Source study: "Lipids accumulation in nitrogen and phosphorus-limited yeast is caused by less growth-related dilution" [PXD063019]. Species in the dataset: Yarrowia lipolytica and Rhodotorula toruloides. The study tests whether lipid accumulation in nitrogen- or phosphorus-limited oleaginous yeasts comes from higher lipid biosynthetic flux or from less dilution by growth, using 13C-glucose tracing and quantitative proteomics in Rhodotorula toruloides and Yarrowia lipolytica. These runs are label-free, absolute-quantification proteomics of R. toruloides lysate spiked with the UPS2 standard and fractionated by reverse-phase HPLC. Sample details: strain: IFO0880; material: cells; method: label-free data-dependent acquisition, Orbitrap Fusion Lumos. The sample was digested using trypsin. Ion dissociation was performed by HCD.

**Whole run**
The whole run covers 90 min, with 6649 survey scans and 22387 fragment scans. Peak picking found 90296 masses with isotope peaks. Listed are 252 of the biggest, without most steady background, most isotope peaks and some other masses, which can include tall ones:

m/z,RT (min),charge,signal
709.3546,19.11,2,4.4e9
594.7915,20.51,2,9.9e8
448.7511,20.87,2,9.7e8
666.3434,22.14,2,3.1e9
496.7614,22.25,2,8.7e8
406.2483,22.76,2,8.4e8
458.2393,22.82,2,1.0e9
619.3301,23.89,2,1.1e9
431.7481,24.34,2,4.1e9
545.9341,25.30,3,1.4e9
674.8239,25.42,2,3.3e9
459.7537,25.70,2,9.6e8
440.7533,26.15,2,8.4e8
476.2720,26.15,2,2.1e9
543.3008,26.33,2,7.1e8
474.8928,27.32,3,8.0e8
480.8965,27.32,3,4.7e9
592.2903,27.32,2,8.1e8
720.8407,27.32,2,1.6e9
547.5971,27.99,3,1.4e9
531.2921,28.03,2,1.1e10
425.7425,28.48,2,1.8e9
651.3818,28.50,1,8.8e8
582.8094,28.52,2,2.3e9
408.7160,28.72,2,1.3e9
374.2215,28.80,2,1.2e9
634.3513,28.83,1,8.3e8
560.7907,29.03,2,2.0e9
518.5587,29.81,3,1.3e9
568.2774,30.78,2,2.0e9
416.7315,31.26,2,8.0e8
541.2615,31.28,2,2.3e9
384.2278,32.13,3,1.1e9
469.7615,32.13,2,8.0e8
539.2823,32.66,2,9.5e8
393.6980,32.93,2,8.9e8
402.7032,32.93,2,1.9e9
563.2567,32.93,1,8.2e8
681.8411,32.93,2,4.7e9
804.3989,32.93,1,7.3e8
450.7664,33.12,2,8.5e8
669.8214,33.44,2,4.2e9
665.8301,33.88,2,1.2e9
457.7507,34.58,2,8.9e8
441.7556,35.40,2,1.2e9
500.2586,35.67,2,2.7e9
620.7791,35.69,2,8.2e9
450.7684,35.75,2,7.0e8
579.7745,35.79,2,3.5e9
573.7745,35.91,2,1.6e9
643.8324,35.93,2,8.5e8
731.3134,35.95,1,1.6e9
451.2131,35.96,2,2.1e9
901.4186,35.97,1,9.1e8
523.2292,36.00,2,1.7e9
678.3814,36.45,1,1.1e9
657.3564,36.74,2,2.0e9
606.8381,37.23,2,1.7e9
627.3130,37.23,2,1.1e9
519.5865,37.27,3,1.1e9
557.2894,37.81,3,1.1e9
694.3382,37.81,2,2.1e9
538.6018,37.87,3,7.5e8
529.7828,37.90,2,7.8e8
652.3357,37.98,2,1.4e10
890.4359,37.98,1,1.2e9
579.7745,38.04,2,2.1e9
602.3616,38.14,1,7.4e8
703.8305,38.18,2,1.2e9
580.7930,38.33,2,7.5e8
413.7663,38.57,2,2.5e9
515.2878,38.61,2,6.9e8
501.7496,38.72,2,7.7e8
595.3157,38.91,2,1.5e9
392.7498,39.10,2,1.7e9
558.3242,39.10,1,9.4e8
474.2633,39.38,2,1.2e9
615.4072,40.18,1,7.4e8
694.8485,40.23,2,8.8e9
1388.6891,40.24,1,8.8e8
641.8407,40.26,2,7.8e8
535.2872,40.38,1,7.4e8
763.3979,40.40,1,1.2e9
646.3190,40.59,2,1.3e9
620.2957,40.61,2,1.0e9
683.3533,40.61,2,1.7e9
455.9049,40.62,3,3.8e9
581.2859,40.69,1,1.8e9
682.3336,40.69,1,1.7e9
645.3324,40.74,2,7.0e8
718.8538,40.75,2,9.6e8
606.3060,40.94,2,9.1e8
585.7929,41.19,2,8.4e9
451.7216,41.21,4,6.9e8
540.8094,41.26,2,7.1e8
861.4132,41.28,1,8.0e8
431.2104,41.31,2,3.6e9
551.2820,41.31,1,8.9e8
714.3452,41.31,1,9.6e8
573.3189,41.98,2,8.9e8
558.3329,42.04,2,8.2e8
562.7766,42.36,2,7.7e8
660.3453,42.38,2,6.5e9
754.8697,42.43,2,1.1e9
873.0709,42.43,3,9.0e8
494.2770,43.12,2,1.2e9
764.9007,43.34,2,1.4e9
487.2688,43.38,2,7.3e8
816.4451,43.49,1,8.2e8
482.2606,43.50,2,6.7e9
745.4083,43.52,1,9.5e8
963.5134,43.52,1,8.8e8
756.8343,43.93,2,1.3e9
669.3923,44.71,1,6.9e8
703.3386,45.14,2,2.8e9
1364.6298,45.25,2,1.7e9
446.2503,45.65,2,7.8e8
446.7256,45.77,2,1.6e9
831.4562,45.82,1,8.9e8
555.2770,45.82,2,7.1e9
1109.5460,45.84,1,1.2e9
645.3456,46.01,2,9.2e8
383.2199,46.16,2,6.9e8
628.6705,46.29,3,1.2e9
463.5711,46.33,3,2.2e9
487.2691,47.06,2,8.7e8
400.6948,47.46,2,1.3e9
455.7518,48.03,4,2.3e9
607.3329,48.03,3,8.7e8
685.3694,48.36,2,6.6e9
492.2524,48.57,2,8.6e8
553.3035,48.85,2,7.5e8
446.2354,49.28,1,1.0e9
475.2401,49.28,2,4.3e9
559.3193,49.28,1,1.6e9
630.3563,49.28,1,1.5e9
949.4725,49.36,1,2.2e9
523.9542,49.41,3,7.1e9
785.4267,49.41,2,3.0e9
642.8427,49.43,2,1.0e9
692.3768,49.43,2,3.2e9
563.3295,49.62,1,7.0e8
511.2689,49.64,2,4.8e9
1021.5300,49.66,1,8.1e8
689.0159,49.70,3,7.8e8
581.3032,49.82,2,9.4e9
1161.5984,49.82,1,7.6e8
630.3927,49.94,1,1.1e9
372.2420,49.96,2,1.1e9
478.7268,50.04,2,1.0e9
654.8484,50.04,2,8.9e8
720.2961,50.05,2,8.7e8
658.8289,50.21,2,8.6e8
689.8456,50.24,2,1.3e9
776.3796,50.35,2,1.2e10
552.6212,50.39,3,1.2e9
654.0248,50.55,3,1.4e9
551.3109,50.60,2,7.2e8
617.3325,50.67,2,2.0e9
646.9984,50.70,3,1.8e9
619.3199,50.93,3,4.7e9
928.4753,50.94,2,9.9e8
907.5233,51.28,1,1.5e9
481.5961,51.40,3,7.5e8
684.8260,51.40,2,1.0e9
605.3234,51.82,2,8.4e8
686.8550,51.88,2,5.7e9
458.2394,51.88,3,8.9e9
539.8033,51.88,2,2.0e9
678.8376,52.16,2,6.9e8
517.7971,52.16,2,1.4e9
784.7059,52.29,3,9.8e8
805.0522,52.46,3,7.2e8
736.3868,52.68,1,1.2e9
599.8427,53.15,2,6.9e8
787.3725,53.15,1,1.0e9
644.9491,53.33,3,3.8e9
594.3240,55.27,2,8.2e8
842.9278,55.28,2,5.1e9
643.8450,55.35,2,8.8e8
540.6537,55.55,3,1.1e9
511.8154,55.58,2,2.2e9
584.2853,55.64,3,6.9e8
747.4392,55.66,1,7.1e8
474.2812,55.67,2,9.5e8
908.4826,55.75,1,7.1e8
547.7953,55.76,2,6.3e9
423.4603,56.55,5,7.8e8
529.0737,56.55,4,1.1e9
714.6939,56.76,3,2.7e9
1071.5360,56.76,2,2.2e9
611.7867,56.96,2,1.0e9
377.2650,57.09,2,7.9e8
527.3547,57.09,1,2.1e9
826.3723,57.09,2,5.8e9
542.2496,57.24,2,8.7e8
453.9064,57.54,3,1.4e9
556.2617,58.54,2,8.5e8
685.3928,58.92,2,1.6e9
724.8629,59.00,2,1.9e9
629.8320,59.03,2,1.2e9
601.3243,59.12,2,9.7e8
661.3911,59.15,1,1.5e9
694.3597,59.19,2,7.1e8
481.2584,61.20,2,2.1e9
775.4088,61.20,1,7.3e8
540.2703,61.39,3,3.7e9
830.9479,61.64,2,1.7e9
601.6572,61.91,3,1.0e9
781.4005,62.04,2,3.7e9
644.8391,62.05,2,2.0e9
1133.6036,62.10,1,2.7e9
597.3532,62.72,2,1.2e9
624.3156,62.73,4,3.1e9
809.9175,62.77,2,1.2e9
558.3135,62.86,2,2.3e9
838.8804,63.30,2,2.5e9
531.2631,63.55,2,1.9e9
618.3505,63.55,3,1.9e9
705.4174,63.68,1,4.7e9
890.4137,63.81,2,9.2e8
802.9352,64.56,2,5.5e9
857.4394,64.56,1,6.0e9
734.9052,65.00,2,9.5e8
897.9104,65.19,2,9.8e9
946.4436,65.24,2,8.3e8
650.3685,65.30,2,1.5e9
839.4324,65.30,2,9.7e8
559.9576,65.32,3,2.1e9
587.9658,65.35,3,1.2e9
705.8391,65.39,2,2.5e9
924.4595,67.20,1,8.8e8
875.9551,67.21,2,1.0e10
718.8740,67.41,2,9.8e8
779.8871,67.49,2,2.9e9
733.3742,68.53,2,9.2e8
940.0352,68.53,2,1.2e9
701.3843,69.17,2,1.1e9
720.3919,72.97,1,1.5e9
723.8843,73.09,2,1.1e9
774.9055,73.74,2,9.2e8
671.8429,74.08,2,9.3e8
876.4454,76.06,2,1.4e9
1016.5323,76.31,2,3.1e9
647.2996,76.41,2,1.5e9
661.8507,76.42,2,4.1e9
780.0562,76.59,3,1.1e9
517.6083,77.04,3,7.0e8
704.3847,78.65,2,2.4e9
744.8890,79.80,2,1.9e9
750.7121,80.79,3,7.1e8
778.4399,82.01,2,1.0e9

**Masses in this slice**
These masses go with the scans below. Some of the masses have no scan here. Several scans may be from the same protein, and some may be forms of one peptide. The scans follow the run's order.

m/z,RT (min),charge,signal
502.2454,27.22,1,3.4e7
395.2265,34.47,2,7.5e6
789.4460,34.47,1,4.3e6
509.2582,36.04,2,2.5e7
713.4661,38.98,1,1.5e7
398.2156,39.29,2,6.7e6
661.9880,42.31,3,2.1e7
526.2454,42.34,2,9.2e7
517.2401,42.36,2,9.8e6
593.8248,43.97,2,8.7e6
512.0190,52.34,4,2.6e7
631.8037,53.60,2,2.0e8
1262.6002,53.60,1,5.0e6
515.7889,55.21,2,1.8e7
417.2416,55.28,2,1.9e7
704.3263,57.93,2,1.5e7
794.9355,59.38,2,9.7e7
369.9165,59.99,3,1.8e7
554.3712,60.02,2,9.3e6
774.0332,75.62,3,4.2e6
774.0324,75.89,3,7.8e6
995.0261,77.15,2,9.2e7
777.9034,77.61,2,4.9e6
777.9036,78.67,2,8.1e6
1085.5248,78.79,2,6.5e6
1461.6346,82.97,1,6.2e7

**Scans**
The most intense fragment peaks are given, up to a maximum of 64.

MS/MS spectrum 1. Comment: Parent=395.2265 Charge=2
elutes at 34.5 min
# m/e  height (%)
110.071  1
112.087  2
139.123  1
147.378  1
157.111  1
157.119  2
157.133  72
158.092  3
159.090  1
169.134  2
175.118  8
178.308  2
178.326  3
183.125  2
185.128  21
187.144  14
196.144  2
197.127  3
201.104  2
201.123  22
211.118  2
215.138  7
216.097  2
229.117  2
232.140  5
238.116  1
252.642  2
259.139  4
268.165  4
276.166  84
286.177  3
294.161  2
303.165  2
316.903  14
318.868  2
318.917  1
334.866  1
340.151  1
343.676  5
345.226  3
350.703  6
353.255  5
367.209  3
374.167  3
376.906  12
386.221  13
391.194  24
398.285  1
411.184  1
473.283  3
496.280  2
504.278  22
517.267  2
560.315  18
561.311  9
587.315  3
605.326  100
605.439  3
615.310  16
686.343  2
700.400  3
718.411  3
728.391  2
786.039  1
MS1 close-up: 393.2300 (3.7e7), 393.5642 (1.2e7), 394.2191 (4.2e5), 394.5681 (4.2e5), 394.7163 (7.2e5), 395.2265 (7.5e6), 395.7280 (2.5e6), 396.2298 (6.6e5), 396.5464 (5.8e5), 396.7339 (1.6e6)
Labelled peaks:
Imm-R-17	112.09
a2	157.13
y1-17	158.09
y1	175.12
b2	185.13
int. LT-28	187.14
int. LT-18	197.13
int. LD-28	201.12
int. LT	215.14
int. LD	229.12
y4(2+)	252.64
y2-17	259.14
b3-18	268.17
y2	276.17
b3	286.18
y5-18(2+)	294.16
y5(2+)	303.17
y6-18(2+)	350.70
y3-17	374.17
p-18(2+)	386.22
y3	391.19
b5-18	496.28
y4	504.28
y5-18	587.32
y5	605.33
y6-18	700.40
y6	718.41
ID: ALTLDTR, probability 0.99

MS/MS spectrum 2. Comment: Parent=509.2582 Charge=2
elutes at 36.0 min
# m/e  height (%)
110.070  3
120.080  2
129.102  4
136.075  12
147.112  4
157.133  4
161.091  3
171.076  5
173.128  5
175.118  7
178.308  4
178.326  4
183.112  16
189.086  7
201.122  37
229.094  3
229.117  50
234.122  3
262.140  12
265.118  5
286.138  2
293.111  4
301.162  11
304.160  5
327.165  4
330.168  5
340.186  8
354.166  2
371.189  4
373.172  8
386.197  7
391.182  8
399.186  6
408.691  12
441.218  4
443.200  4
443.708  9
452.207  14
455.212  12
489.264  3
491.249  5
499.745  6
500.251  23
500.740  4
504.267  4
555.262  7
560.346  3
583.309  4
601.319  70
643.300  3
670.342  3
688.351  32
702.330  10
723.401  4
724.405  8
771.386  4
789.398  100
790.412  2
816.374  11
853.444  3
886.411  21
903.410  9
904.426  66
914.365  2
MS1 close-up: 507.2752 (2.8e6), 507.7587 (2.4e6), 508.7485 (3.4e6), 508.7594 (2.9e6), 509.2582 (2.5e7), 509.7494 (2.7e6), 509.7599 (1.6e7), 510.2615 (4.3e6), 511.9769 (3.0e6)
Labelled peaks:
y1-18	129.10
y1	147.11
int. TS-28	161.09
int. TS-18	171.08
int. TS	189.09
a2	201.12
b2	229.12
y2	262.14
int. TSP	286.14
y5(2+)	301.16
b3	330.17
int. PLE	340.19
y3-18	373.17
y7-18(2+)	386.20
y3	391.18
b4-18	399.19
y8-18(2+)	443.71
int. PLED	455.21
p-18(2+)	500.25
p-17(2+)	500.74
y4	504.27
y5-18	583.31
y5	601.32
y6-18	670.34
y6	688.35
y7-18	771.39
y7	789.40
y8-18	886.41
y8	904.43
ID: LDTSPLEDK, probability 0.99

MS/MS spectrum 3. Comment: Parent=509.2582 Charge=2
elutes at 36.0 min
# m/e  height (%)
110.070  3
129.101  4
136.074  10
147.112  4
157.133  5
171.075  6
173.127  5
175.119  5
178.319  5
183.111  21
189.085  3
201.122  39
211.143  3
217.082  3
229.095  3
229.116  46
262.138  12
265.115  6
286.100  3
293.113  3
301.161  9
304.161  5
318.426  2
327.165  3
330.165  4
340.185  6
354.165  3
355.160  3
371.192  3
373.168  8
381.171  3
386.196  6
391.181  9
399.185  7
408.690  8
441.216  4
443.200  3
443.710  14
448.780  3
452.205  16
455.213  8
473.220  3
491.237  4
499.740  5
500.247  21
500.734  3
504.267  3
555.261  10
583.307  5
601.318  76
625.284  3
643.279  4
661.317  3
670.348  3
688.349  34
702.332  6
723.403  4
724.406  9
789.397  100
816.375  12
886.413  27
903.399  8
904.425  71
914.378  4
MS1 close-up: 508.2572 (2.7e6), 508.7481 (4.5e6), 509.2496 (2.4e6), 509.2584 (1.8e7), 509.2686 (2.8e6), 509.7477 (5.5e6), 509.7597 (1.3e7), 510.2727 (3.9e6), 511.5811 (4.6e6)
The same precursor as scan 2 and at about the same time. Recurring here: that scan's y2, y3, y4, y5, y5(2+), y6, y7 and y8.
Labelled peaks:
y1-18	129.10
y1	147.11
int. TS-18	171.08
int. TS	189.09
a2	201.12
int. PL	211.14
int. DT	217.08
b2	229.12
y2	262.14
y5(2+)	301.16
b3	330.17
int. PLE	340.19
y3-18	373.17
y7-18(2+)	386.20
y3	391.18
b4-18	399.19
y8-18(2+)	443.71
int. PLED	455.21
p-18(2+)	500.25
y4	504.27
y5-18	583.31
y5	601.32
y6	688.35
y7	789.40
y8-18	886.41
y8	904.43
ID: LDTSPLEDK, probability 0.99

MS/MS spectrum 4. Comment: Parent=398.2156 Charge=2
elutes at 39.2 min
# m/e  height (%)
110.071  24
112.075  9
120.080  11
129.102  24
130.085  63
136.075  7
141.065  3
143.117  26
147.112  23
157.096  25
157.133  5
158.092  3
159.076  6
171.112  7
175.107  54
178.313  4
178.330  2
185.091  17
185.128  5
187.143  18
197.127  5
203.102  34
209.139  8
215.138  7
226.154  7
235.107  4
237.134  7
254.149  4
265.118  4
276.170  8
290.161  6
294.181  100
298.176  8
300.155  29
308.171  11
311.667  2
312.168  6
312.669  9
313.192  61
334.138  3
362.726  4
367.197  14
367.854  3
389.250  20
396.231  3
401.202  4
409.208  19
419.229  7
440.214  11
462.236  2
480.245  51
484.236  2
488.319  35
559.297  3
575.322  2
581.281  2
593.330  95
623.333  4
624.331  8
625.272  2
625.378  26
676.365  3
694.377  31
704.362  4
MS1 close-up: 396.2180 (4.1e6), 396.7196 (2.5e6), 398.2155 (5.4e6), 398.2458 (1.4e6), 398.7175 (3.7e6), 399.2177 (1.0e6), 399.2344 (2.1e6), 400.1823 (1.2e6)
Labelled peaks:
Imm-F	120.08
y1-18	129.10
y1-17	130.09
y1	147.11
int. LA-28	157.13
a2	175.11
b2-18	185.09
int. LA	185.13
int. TL-28	187.14
int. TL-18	197.13
b2	203.10
int. TL	215.14
y2-18	276.17
y2	294.18
b3-18	298.18
int. LAD	300.16
int. ADF	334.14
int. TLAD	401.20
y3	409.21
y4-18	462.24
y4	480.25
b5-18	484.24
y5-18	575.32
y5	593.33
y6-18	676.37
y6	694.38
ID: TTLADFK, probability 0.99

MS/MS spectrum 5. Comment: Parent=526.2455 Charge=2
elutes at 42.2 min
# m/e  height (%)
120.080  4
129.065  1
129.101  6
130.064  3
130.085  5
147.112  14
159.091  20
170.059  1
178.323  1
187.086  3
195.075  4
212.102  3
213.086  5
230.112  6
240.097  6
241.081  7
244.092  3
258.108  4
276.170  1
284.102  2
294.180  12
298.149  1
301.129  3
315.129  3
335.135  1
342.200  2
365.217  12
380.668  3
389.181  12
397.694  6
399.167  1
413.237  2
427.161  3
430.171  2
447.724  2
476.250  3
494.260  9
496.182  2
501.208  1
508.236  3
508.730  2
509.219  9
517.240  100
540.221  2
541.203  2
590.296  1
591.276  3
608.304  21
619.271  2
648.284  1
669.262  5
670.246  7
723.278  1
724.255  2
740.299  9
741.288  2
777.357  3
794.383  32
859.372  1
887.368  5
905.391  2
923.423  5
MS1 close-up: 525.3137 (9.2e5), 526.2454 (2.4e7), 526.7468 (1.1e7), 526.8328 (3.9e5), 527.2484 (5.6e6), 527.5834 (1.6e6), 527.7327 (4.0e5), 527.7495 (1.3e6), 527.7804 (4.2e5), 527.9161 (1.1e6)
Labelled peaks:
Imm-F	120.08
y1-18	129.10
y1-17	130.09
y1	147.11
Imm-W	159.09
a2	230.11
b2-18	240.10
b2-17	241.08
int. NE	244.09
b2	258.11
y2-18	276.17
y2	294.18
int. WN	301.13
int. NEA	315.13
y3	365.22
y6-17(2+)	389.18
y6(2+)	397.69
b3-17	427.16
int. EWN	430.17
y4-18	476.25
y4	494.26
int. WNEA	501.21
p-18(2+)	517.24
b4-18	540.22
b4-17	541.20
y5-18	590.30
y5-17	591.28
y5	608.30
b5-18	669.26
b5-17	670.25
b6-18	740.30
b6-17	741.29
y6-17	777.36
y6	794.38
b7-18	887.37
y7	923.42
ID: QEWNEAFK, probability 0.99

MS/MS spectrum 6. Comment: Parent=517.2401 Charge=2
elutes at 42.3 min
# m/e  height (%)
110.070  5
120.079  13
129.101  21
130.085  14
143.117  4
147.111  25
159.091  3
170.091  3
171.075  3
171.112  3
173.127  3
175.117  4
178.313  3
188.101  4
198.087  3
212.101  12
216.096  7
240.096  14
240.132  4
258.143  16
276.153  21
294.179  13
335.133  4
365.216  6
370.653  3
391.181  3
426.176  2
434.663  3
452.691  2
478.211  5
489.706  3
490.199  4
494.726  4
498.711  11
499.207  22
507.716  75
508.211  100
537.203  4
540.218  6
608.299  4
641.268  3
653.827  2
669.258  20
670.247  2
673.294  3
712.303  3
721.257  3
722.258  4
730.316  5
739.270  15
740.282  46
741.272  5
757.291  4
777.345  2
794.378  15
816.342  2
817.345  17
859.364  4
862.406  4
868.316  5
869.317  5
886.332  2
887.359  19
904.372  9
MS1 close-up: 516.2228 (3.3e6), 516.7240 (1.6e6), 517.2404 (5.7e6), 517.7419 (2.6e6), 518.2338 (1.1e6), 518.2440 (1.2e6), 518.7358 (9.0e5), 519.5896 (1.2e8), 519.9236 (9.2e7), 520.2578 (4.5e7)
Relative to scan 5, the neutral mass is about 18.01 Da lighter. The peaks in common include scan 5's y1, y2, y3, y5 and y6. Moved by the same mass: scan 5's b2 to 240.10.
Labelled peaks:
Imm-F	120.08
y1-18	129.10
y1-17	130.09
y1	147.11
Imm-W	159.09
a2	212.10
b2	240.10
y2	294.18
y3	365.22
b3	426.18
b4	540.22
y5	608.30
a5	641.27
b5	669.26
y6-17	777.35
y6	794.38
a7	859.36
b7	887.36
ID: QE(-18.01)WNEAFK, probability 0.90

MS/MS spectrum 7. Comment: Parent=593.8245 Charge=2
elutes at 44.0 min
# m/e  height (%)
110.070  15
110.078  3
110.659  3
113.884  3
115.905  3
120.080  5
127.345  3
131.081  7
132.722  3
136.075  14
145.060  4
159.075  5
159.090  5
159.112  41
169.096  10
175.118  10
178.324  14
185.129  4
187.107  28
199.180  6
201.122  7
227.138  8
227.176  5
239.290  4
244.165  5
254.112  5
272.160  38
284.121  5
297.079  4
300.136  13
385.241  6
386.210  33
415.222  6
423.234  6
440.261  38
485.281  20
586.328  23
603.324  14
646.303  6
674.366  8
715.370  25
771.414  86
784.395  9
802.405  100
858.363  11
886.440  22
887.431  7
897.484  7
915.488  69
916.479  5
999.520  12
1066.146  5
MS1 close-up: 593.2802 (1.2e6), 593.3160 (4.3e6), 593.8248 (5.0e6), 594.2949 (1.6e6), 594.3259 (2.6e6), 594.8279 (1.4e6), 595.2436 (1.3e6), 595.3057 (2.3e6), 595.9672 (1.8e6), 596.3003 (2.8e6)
Labelled peaks:
a2	131.08
b2	159.08
y1	175.12
int. AI	185.13
int. IL-28	199.18
int. LS	201.12
int. IL	227.18
a3	244.17
b3	272.16
b4	385.24
y4	485.28
y5	586.33
y6	715.37
y7-18	784.40
y7	802.41
y8-18	897.48
y8	915.49
ID: SAILSETPNVR, probability 0.99

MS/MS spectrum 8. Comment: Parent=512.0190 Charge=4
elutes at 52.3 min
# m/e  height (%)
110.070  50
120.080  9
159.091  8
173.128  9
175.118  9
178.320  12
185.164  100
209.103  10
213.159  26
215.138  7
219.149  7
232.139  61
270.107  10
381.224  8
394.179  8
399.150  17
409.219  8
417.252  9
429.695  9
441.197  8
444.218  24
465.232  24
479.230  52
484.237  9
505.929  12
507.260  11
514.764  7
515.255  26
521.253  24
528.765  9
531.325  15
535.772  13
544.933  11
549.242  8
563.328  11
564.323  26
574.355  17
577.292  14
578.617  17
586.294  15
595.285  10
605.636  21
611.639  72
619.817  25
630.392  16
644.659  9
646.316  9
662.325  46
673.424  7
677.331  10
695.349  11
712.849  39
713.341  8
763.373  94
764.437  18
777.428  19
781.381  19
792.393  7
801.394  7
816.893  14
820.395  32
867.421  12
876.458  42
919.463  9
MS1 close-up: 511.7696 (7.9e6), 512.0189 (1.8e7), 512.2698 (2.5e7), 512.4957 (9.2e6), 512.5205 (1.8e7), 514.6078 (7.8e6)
Labelled peaks:
Imm-H	110.07
Imm-F	120.08
y1	175.12
a2	185.16
int. AH	209.10
b2	213.16
int. LT	215.14
y2	232.14
int. DGP	270.11
int. VTAH	409.22
y4	444.22
y9(2+)	507.26
y5	515.26
y15(3+)	521.25
y16(3+)	544.93
y17(3+)	578.62
y18(3+)	611.64
y12(2+)	619.82
y19(3+)	644.66
y6	662.33
y13(2+)	677.33
y14(2+)	712.85
y7	763.37
y15(2+)	781.38
y16(2+)	816.89
y17(2+)	867.42
y8	876.46
ID: LVVTAHADGPAHLTFAPDGR, probability 0.99

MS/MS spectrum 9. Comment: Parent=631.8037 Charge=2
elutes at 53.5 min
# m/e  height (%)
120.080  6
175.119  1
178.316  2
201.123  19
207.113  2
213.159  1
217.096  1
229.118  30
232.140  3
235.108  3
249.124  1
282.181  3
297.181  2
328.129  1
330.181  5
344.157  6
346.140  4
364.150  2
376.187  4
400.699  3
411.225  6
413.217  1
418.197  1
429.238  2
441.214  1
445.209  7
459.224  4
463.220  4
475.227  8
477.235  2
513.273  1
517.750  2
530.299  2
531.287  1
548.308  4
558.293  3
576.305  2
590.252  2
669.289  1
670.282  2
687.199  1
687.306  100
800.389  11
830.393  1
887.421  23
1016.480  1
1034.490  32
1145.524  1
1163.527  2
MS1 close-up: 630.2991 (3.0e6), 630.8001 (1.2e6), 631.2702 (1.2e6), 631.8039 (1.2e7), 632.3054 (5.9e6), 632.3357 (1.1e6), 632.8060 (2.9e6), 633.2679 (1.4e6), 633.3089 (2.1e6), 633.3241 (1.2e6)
Labelled peaks:
Imm-F	120.08
y1	175.12
a2	201.12
int. FS-28	207.11
int. FS-18	217.10
b2	229.12
y2	232.14
int. FS	235.11
y6(2+)	344.16
int. EFS-18	346.14
int. EFS	364.15
b3	376.19
y7(2+)	400.70
b4-18	445.21
b4	463.22
y4	475.23
int. EFSL	477.24
y9(2+)	517.75
a5	548.31
b5-18	558.29
b5	576.31
y5	590.25
y6-18	669.29
y6-17	670.28
y6	687.31
y7	800.39
y8	887.42
y9-18	1016.48
y9	1034.49
y10-18	1145.52
y10	1163.53
ID: VEFSLPDNEGR, probability 0.99

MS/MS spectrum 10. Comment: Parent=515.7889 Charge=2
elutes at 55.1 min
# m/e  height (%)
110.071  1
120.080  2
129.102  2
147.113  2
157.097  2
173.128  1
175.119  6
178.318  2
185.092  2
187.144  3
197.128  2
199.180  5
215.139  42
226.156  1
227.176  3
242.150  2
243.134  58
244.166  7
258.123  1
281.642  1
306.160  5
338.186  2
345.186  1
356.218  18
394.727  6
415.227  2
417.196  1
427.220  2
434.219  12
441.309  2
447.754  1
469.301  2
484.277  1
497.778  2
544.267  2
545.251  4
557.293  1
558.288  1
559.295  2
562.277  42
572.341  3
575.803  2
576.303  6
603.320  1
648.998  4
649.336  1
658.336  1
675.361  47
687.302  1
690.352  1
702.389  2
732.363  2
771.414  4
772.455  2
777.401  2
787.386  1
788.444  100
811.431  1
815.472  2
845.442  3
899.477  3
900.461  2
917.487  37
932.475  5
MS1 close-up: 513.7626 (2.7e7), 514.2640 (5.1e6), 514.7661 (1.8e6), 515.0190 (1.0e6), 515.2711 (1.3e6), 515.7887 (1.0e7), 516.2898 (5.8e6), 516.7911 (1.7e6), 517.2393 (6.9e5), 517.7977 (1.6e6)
Labelled peaks:
y1	175.12
int. LL-28	199.18
a2	215.14
int. LL	227.18
int. LQ	242.15
b2	243.13
y4(2+)	281.64
y2	306.16
y5(2+)	338.19
b3	356.22
y6(2+)	394.73
y3-17	417.20
y3	434.22
a4	441.31
b4	469.30
int. ELLQ	484.28
y4-18	544.27
y4-17	545.25
y4	562.28
y5-17	658.34
y5	675.36
y6-17	771.41
y6	788.44
y7-18	899.48
y7-17	900.46
y7	917.49
ID: IELLQQMR, probability 0.99

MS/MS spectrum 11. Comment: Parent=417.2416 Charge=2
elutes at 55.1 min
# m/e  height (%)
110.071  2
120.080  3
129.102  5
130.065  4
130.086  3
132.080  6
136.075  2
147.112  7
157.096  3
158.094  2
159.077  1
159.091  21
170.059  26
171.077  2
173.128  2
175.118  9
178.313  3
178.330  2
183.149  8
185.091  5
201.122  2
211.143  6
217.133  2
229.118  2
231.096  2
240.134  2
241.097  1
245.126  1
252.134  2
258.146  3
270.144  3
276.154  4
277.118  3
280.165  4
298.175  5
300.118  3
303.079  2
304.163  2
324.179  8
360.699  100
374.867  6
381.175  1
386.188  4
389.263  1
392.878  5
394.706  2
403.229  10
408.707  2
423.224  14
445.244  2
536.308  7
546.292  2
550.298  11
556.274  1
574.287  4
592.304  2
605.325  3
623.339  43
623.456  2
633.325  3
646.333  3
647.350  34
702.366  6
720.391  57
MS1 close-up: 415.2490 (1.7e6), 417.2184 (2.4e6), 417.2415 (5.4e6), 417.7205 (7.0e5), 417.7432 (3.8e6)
Labelled peaks:
Imm-F	120.08
y1-18	129.10
y1-17	130.09
y1	147.11
int. PS-28	157.10
int. SI-28	173.13
a2	183.15
int. PS	185.09
int. SI	201.12
b2	211.14
y2-18	258.15
y2	276.15
int. FE	277.12
b3-18	280.17
b3	298.18
y6(2+)	360.70
y3	423.22
int. PSIF	445.24
y4	536.31
int. PSIFE	574.29
y5-18	605.33
y5	623.34
y6	720.39
ID: LPSIFEK, probability 0.99

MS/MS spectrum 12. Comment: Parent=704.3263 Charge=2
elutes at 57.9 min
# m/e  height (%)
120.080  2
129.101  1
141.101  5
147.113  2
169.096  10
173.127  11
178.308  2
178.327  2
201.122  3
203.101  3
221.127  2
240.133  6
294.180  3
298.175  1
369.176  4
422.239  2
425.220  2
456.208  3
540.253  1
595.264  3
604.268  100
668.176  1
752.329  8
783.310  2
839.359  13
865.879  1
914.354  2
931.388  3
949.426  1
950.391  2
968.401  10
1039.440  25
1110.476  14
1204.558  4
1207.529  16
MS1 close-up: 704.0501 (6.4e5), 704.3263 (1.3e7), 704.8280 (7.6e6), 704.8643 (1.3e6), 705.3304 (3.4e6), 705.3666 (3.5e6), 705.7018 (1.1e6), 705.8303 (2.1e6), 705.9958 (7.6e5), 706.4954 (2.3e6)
Labelled peaks:
Imm-F	120.08
y1-18	129.10
int. PA-28	141.10
y1	147.11
int. PA	169.10
a2	173.13
b2	201.12
int. PAA	240.13
y2	294.18
b3	298.18
int. PAAE	369.18
b5-18	422.24
y3	425.22
int. PAAES	456.21
y4	540.25
y11-18(2+)	595.26
y11(2+)	604.27
y6	752.33
y7	839.36
y8-18	950.39
y8	968.40
y9	1039.44
y10	1110.48
y11	1207.53
ID: SLPAAESPDDMFK, probability 0.99

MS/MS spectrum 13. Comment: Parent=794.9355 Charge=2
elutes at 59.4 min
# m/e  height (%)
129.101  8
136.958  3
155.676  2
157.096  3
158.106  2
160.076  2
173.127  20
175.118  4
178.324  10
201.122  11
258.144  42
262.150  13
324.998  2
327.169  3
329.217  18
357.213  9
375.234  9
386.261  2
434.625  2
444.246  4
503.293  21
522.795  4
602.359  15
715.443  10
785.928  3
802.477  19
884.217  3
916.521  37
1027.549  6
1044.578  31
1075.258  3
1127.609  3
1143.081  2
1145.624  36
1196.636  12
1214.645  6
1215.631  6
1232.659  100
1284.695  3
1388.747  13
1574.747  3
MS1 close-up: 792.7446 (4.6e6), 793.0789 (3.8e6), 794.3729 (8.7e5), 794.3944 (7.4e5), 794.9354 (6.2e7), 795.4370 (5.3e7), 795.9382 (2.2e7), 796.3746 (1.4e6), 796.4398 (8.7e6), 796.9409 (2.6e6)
Labelled peaks:
int. GV-28	129.10
int. GV	157.10
a2	173.13
y1	175.12
b2	201.12
b3	258.14
y2	262.15
a4	329.22
b4	357.21
y3	375.23
b5	444.25
y4	503.29
y9(2+)	522.80
y5	602.36
y6	715.44
p-18(2+)	785.93
y7	802.48
y8	916.52
y9-17	1027.55
y9	1044.58
y10-18	1127.61
y10	1145.62
b12-18	1196.64
b12	1214.65
y11-17	1215.63
y11	1232.66
y13	1388.75
ID: SLGVSTQNSLVQLSR, probability 0.99

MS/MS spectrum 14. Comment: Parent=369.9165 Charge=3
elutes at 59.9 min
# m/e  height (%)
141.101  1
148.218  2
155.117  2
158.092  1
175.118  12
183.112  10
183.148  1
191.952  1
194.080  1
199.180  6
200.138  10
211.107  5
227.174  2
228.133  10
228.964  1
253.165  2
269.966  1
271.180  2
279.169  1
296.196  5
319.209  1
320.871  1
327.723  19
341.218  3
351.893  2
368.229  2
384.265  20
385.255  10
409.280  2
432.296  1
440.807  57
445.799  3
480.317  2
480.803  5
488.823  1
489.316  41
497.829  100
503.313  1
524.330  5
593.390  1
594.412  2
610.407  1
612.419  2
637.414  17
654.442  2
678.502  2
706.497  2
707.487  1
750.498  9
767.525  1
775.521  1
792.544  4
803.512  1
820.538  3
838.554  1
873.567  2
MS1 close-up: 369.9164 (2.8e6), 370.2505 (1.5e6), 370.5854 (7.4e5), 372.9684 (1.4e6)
Labelled peaks:
y1-17	158.09
y1	175.12
int. LI-28	199.18
a2	200.14
b2-17	211.11
int. LI	227.17
b2	228.13
y4(2+)	271.18
y5-17(2+)	319.21
y5(2+)	327.72
b3	341.22
y3-17	368.23
y6(2+)	384.27
y3	385.26
y7-17(2+)	432.30
y7(2+)	440.81
y8-17(2+)	489.32
y8(2+)	497.83
y4-17	524.33
y5-17	637.41
y5	654.44
y6-17	750.50
y6	767.53
a7	792.54
b7-17	803.51
b7	820.54
ID: LNLILRPIR, probability 0.99

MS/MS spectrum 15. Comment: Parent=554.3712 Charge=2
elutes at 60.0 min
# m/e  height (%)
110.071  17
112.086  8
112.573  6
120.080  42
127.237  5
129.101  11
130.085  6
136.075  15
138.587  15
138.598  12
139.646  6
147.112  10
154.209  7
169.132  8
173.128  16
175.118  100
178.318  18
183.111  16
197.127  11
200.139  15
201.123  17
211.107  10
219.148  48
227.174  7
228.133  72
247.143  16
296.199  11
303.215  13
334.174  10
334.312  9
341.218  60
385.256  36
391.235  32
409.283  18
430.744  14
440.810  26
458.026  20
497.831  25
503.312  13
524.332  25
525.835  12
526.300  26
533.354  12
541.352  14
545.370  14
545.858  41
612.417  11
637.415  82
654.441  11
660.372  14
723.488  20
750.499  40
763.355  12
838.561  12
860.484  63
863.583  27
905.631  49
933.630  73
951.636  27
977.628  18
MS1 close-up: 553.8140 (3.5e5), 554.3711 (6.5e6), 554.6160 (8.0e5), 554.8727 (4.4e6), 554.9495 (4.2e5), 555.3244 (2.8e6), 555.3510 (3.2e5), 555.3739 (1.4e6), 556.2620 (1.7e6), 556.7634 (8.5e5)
Same neutral mass as scan 14, at another charge and at about the same time. Recurring here: that scan's b2, b3, y1, y3, y5, y7(2+) and y8(2+).
Labelled peaks:
Imm-R-17	112.09
y1	175.12
a2	200.14
b2-17	211.11
int. LI	227.17
b2	228.13
b3	341.22
y3	385.26
y7(2+)	440.81
y8(2+)	497.83
y4-17	524.33
y4	541.35
p-18(2+)	545.37
p-17(2+)	545.86
y5-17	637.42
y5	654.44
b6	723.49
y6-17	750.50
y7-17	863.58
a8	905.63
b8	933.63
y8-17	977.63
ID: LNLILRPIR, probability 0.99

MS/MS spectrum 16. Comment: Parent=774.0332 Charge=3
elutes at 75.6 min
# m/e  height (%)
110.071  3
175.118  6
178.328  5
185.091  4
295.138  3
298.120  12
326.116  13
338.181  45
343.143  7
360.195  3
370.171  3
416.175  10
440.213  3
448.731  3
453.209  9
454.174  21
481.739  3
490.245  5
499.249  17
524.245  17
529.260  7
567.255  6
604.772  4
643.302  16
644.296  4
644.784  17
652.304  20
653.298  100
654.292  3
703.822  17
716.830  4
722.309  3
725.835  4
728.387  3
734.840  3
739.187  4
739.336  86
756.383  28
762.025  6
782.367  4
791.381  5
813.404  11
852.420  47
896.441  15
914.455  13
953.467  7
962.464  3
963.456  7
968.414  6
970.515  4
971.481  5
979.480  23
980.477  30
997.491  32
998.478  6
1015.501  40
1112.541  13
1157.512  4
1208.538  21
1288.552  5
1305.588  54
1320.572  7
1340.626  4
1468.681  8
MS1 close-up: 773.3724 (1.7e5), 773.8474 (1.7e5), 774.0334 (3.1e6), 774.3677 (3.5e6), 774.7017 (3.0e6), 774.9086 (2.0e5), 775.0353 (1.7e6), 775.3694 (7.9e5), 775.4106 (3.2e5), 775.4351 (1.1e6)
Labelled peaks:
Imm-H	110.07
y1	175.12
int. PC(+125.05)-28	298.12
int. PC(+125.05)	326.12
y2	338.18
y6(2+)	370.17
b3	416.18
y3	453.21
int. PC(+125.05)Q	454.17
y8-18(2+)	481.74
b9-18(2+)	499.25
y4	524.25
b4	529.26
int. PC(+125.05)QL	567.26
y9(2+)	604.77
b5	643.30
y10-18(2+)	644.30
y10-17(2+)	644.78
y5	652.30
y10(2+)	653.30
int. PC(+125.05)QLS	654.29
y11(2+)	703.82
y6-17	722.31
b12-18(2+)	725.84
a6	728.39
b12(2+)	734.84
y6	739.34
b6	756.38
b13(2+)	791.38
b7	813.40
y7	852.42
b8-18	896.44
b8	914.46
y8-18	962.46
y8-17	963.46
y8	980.48
b9-18	997.49
b9-17	998.48
b9	1015.50
y9	1208.54
y10-17	1288.55
y10	1305.59
b12	1468.68
ID: MFHLNIGTTPC(+125.05)QLSQADYR, probability 0.99

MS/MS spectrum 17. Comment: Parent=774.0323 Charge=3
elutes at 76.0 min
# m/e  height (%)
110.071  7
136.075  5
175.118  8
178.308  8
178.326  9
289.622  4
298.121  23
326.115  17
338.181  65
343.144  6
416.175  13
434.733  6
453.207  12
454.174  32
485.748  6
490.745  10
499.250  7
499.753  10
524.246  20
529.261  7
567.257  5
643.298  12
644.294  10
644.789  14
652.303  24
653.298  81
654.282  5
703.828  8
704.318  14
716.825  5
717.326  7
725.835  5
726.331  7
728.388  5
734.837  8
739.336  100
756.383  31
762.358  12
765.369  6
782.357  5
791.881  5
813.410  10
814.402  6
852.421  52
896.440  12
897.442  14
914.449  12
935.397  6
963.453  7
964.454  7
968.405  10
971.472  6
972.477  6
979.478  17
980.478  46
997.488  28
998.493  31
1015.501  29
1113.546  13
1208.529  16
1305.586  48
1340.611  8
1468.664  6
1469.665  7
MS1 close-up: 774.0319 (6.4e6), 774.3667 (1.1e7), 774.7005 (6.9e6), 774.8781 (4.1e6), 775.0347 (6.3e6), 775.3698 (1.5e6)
The same precursor as scan 16 and at about the same time. Shared peaks include scan 16's y5, y6, y7, y8, y9, y10, y10(2+) and y11(2+).
Labelled peaks:
Imm-H	110.07
Imm-Y	136.08
y1	175.12
int. PC(+125.05)-28	298.12
int. PC(+125.05)	326.12
y2	338.18
b3	416.18
y3	453.21
int. PC(+125.05)Q	454.17
y8(2+)	490.75
b9-18(2+)	499.25
y4	524.25
b4	529.26
int. PC(+125.05)QL	567.26
b5	643.30
y10-18(2+)	644.29
y10-17(2+)	644.79
y5	652.30
y10(2+)	653.30
y11(2+)	703.83
b12-18(2+)	725.84
b12-17(2+)	726.33
a6	728.39
b12(2+)	734.84
y6	739.34
b6	756.38
b7	813.41
y7	852.42
b8-18	896.44
b8-18+i	897.44
b8	914.45
y8-17	963.45
y8-17+i	964.45
y8	980.48
b9-18	997.49
b9-18+i	998.49
b9	1015.50
y9	1208.53
y10	1305.59
b11	1340.61
b12	1468.66
b12+i	1469.67
ID: MFHLNIGTTPC(+125.05)QLSQADYR, probability 0.99

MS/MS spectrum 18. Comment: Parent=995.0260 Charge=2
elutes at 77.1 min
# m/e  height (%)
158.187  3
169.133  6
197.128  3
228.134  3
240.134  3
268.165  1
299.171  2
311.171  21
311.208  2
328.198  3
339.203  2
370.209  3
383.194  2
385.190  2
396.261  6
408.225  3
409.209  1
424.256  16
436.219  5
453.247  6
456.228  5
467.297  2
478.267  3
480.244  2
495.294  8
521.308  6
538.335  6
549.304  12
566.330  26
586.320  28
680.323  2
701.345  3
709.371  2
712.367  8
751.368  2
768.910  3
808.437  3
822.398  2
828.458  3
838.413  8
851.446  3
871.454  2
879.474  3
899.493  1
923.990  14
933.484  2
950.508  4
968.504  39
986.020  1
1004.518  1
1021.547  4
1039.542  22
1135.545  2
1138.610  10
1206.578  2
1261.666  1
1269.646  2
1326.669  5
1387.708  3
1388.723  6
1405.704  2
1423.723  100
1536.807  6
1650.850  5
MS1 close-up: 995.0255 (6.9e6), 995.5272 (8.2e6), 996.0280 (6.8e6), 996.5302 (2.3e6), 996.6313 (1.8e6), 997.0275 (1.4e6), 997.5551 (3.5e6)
Labelled peaks:
int. PV-28	169.13
int. PV	197.13
int. NL	228.13
b3	240.13
int. APV	268.17
int. PVN	311.17
a4	311.21
b4	339.20
int. PGLD	383.19
int. PGMV	385.19
int. PVNL	424.26
b5-17	436.22
b5	453.25
int. PGMVA	456.23
int. PGLDP	480.24
int. PVNLP	521.31
a6	538.34
b6-17	549.30
b6	566.33
y6	586.32
y7	701.35
y15(2+)	712.37
y16(2+)	768.91
b9	851.45
y9	871.45
y19(2+)	923.99
b10-17	933.48
b10	950.51
y10	968.50
p-18(2+)	986.02
b11-17	1004.52
b11	1021.55
y11	1039.54
y12	1138.61
y13	1269.65
y14	1326.67
y15-18	1405.70
y15	1423.72
y16	1536.81
y17	1650.85
ID: AAPVNLPGMVAPGLDPAEAAK, probability 0.99

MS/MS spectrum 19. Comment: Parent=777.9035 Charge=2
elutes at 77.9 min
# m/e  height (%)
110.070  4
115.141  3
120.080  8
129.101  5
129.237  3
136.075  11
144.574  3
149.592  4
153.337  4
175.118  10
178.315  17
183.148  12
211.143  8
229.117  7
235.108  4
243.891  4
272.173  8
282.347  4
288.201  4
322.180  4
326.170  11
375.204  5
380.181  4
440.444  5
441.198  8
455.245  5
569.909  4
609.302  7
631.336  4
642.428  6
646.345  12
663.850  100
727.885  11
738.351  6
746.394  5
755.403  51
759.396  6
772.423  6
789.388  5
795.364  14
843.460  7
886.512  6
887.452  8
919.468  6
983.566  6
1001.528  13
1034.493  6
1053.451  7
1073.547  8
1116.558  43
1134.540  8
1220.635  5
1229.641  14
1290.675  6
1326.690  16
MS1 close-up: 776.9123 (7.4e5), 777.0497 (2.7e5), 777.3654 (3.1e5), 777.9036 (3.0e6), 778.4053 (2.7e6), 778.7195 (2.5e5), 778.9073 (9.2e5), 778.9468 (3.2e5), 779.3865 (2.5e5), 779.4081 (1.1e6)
Labelled peaks:
y1	175.12
int. PL-28	183.15
int. PL	211.14
b2	229.12
y2	288.20
b3	326.17
int. DPLD	441.20
y5	642.43
y11(2+)	663.85
y7	886.51
y8	1001.53
y9	1116.56
y10	1229.64
y11	1326.69
ID: IDPLDDEDIQILR, probability 0.99

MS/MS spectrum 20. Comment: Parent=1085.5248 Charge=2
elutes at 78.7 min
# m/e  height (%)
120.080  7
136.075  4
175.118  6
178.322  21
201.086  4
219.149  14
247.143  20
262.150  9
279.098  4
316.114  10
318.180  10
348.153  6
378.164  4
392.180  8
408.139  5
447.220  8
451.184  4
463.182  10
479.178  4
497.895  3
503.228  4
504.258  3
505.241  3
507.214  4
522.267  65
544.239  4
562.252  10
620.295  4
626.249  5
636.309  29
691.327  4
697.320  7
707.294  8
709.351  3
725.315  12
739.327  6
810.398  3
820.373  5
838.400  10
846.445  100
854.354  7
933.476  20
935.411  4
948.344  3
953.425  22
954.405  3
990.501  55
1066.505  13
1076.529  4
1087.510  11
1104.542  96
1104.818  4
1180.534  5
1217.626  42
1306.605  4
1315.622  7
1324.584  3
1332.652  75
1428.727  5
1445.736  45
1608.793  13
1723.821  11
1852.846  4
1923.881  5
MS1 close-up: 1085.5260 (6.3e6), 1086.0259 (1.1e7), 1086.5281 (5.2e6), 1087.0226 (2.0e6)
Labelled peaks:
Imm-F	120.08
Imm-Y	136.08
y1	175.12
int. AE	201.09
a2	219.15
b2	247.14
y2	262.15
int. DY	279.10
int. AED	316.11
b3	318.18
int. FAE	348.15
int. DYL	392.18
int. EDY	408.14
b4	447.22
int. FAED	463.18
int. AEDY	479.18
y4-18	504.26
y4-17	505.24
y4	522.27
b5-18	544.24
b5	562.25
y5	636.31
a6	697.32
b6-18	707.29
b6	725.32
a7	810.40
b7-18	820.37
b7	838.40
y7	846.45
y8	933.48
b8-18	935.41
b8	953.43
y9	990.50
b9	1066.51
p-18(2+)	1076.53
y10-17	1087.51
y10	1104.54
b10	1180.53
y11	1217.63
b12-18	1306.61
y12-17	1315.62
b12	1324.58
y12	1332.65
y13-17	1428.73
y13	1445.74
y14	1608.79
y15	1723.82
y16	1852.85
y17	1923.88
ID: VFAEDYLDINGSPINPYSR, probability 0.99

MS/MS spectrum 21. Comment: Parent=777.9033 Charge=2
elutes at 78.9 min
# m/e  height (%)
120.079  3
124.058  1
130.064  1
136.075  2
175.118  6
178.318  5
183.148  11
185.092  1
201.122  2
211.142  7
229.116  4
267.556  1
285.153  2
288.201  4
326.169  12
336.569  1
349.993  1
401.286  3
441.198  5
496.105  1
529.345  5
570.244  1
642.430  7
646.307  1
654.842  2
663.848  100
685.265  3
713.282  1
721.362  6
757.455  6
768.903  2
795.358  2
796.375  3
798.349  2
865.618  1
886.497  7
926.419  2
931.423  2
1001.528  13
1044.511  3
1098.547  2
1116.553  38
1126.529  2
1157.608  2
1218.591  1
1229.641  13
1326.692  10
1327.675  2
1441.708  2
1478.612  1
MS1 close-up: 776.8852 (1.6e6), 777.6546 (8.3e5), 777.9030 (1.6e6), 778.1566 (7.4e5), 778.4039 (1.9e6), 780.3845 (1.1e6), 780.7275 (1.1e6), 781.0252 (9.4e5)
The same precursor as scan 19. The peaks in common include scan 19's y2, y5, y7, y8, y9, y10, y11 and y11(2+).
Labelled peaks:
y1	175.12
int. PL-28	183.15
a2	201.12
int. PL	211.14
b2	229.12
y2	288.20
b3	326.17
y3	401.29
int. DPLD	441.20
y4	529.35
y5	642.43
y11-18(2+)	654.84
y11(2+)	663.85
int. PLDDED	685.27
y12(2+)	721.36
y6	757.46
p-18(2+)	768.90
b7	798.35
y7	886.50
y8	1001.53
y9-18	1098.55
y9	1116.55
y10	1229.64
y11	1326.69
y12	1441.71
ID: IDPLDDEDIQILR, probability 0.99

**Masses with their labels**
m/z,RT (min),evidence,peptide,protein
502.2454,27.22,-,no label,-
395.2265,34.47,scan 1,ALTLDTR,26S proteasome subunit RPN7-domain containing protein (A0A0K3CNX9)
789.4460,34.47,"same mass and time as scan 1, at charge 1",ALTLDTR,26S proteasome subunit RPN7-domain containing protein (A0A0K3CNX9)
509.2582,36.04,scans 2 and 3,LDTSPLEDK,glutamine--tRNA ligase (A0A0K3CGC5)
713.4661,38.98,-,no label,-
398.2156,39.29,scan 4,TTLADFK,vesicle-fusing ATPase (A0A511KFC3)
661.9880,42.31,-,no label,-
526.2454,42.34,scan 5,QEWNEAFK,a variant or close relative of vesicle-fusing ATPase (A0A511KFC3)
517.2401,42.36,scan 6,QE(-18.01)WNEAFK,a variant or close relative of vesicle-fusing ATPase (A0A511KFC3)
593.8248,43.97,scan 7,SAILSETPNVR,vesicle-fusing ATPase (A0A511KFC3)
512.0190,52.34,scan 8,LVVTAHADGPAHLTFAPDGR,Uncharacterized protein (A0A0K3CDI3)
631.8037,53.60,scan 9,VEFSLPDNEGR,26S proteasome regulatory subunit 7 homolog (A0A2T0A6J9)
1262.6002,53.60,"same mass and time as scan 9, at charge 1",VEFSLPDNEGR,26S proteasome regulatory subunit 7 homolog (A0A2T0A6J9)
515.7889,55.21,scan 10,IELLQQMR,Uncharacterized protein (A0A0K3CDI3)
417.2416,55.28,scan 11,LPSIFEK,vesicle-fusing ATPase (A0A511KFC3)
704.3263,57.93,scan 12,SLPAAESPDDMFK,glutamine--tRNA ligase (A0A0K3CGC5)
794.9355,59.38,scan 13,SLGVSTQNSLVQLSR,glutamine--tRNA ligase (A0A0K3CGC5)
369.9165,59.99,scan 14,LNLILRPIR,glutamine--tRNA ligase (A0A0K3CGC5)
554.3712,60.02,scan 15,LNLILRPIR,glutamine--tRNA ligase (A0A0K3CGC5)
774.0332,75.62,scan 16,MFHLNIGTTPC(+125.05)QLSQADYR,a variant or close relative of vesicle-fusing ATPase (A0A511KFC3)
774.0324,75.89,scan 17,MFHLNIGTTPC(+125.05)QLSQADYR,a variant or close relative of vesicle-fusing ATPase (A0A511KFC3)
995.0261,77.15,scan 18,AAPVNLPGMVAPGLDPAEAAK,26S proteasome subunit RPN7-domain containing protein (A0A0K3CNX9)
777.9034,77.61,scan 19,IDPLDDEDIQILR,26S proteasome regulatory subunit 7 homolog (A0A2T0A6J9)
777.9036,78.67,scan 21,IDPLDDEDIQILR,26S proteasome regulatory subunit 7 homolog (A0A2T0A6J9)
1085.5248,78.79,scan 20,VFAEDYLDINGSPINPYSR,Vacuolar proton pump subunit B (A0A061BL90)
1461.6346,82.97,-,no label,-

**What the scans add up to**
- Scans 1 and 18: 2 peptides of 26S proteasome subunit RPN7-domain containing protein (FGENESH: predicted gene_17.28, A0A0K3CNX9). These scans cover residues 68-74 and 231-251 of its 508 residues.
- Scans 2, 3, 12, 13, 14 and 15: 4 peptides of glutamine--tRNA ligase (FGENESH: predicted gene_3.558, A0A0K3CGC5). These scans cover residues 48-56, 213-225, 541-555 and 571-579 of its 825 residues.
- Scans 4, 5, 6, 7, 11, 16 and 17: 5 peptides of vesicle-fusing ATPase (Rt10032_c07g3090, A0A511KFC3) or of its close relatives.
- Scans 8 and 10: 2 peptides of Uncharacterized protein (FGENESH: predicted gene_5.58, A0A0K3CDI3). These scans cover residues 678-697 and 1525-1532 of its 1955 residues.
- Scans 9, 19 and 21: 2 peptides of 26S proteasome regulatory subunit 7 homolog (AAT19DRAFT_15192, A0A2T0A6J9). These scans cover residues 22-34 and 357-367 of its 449 residues.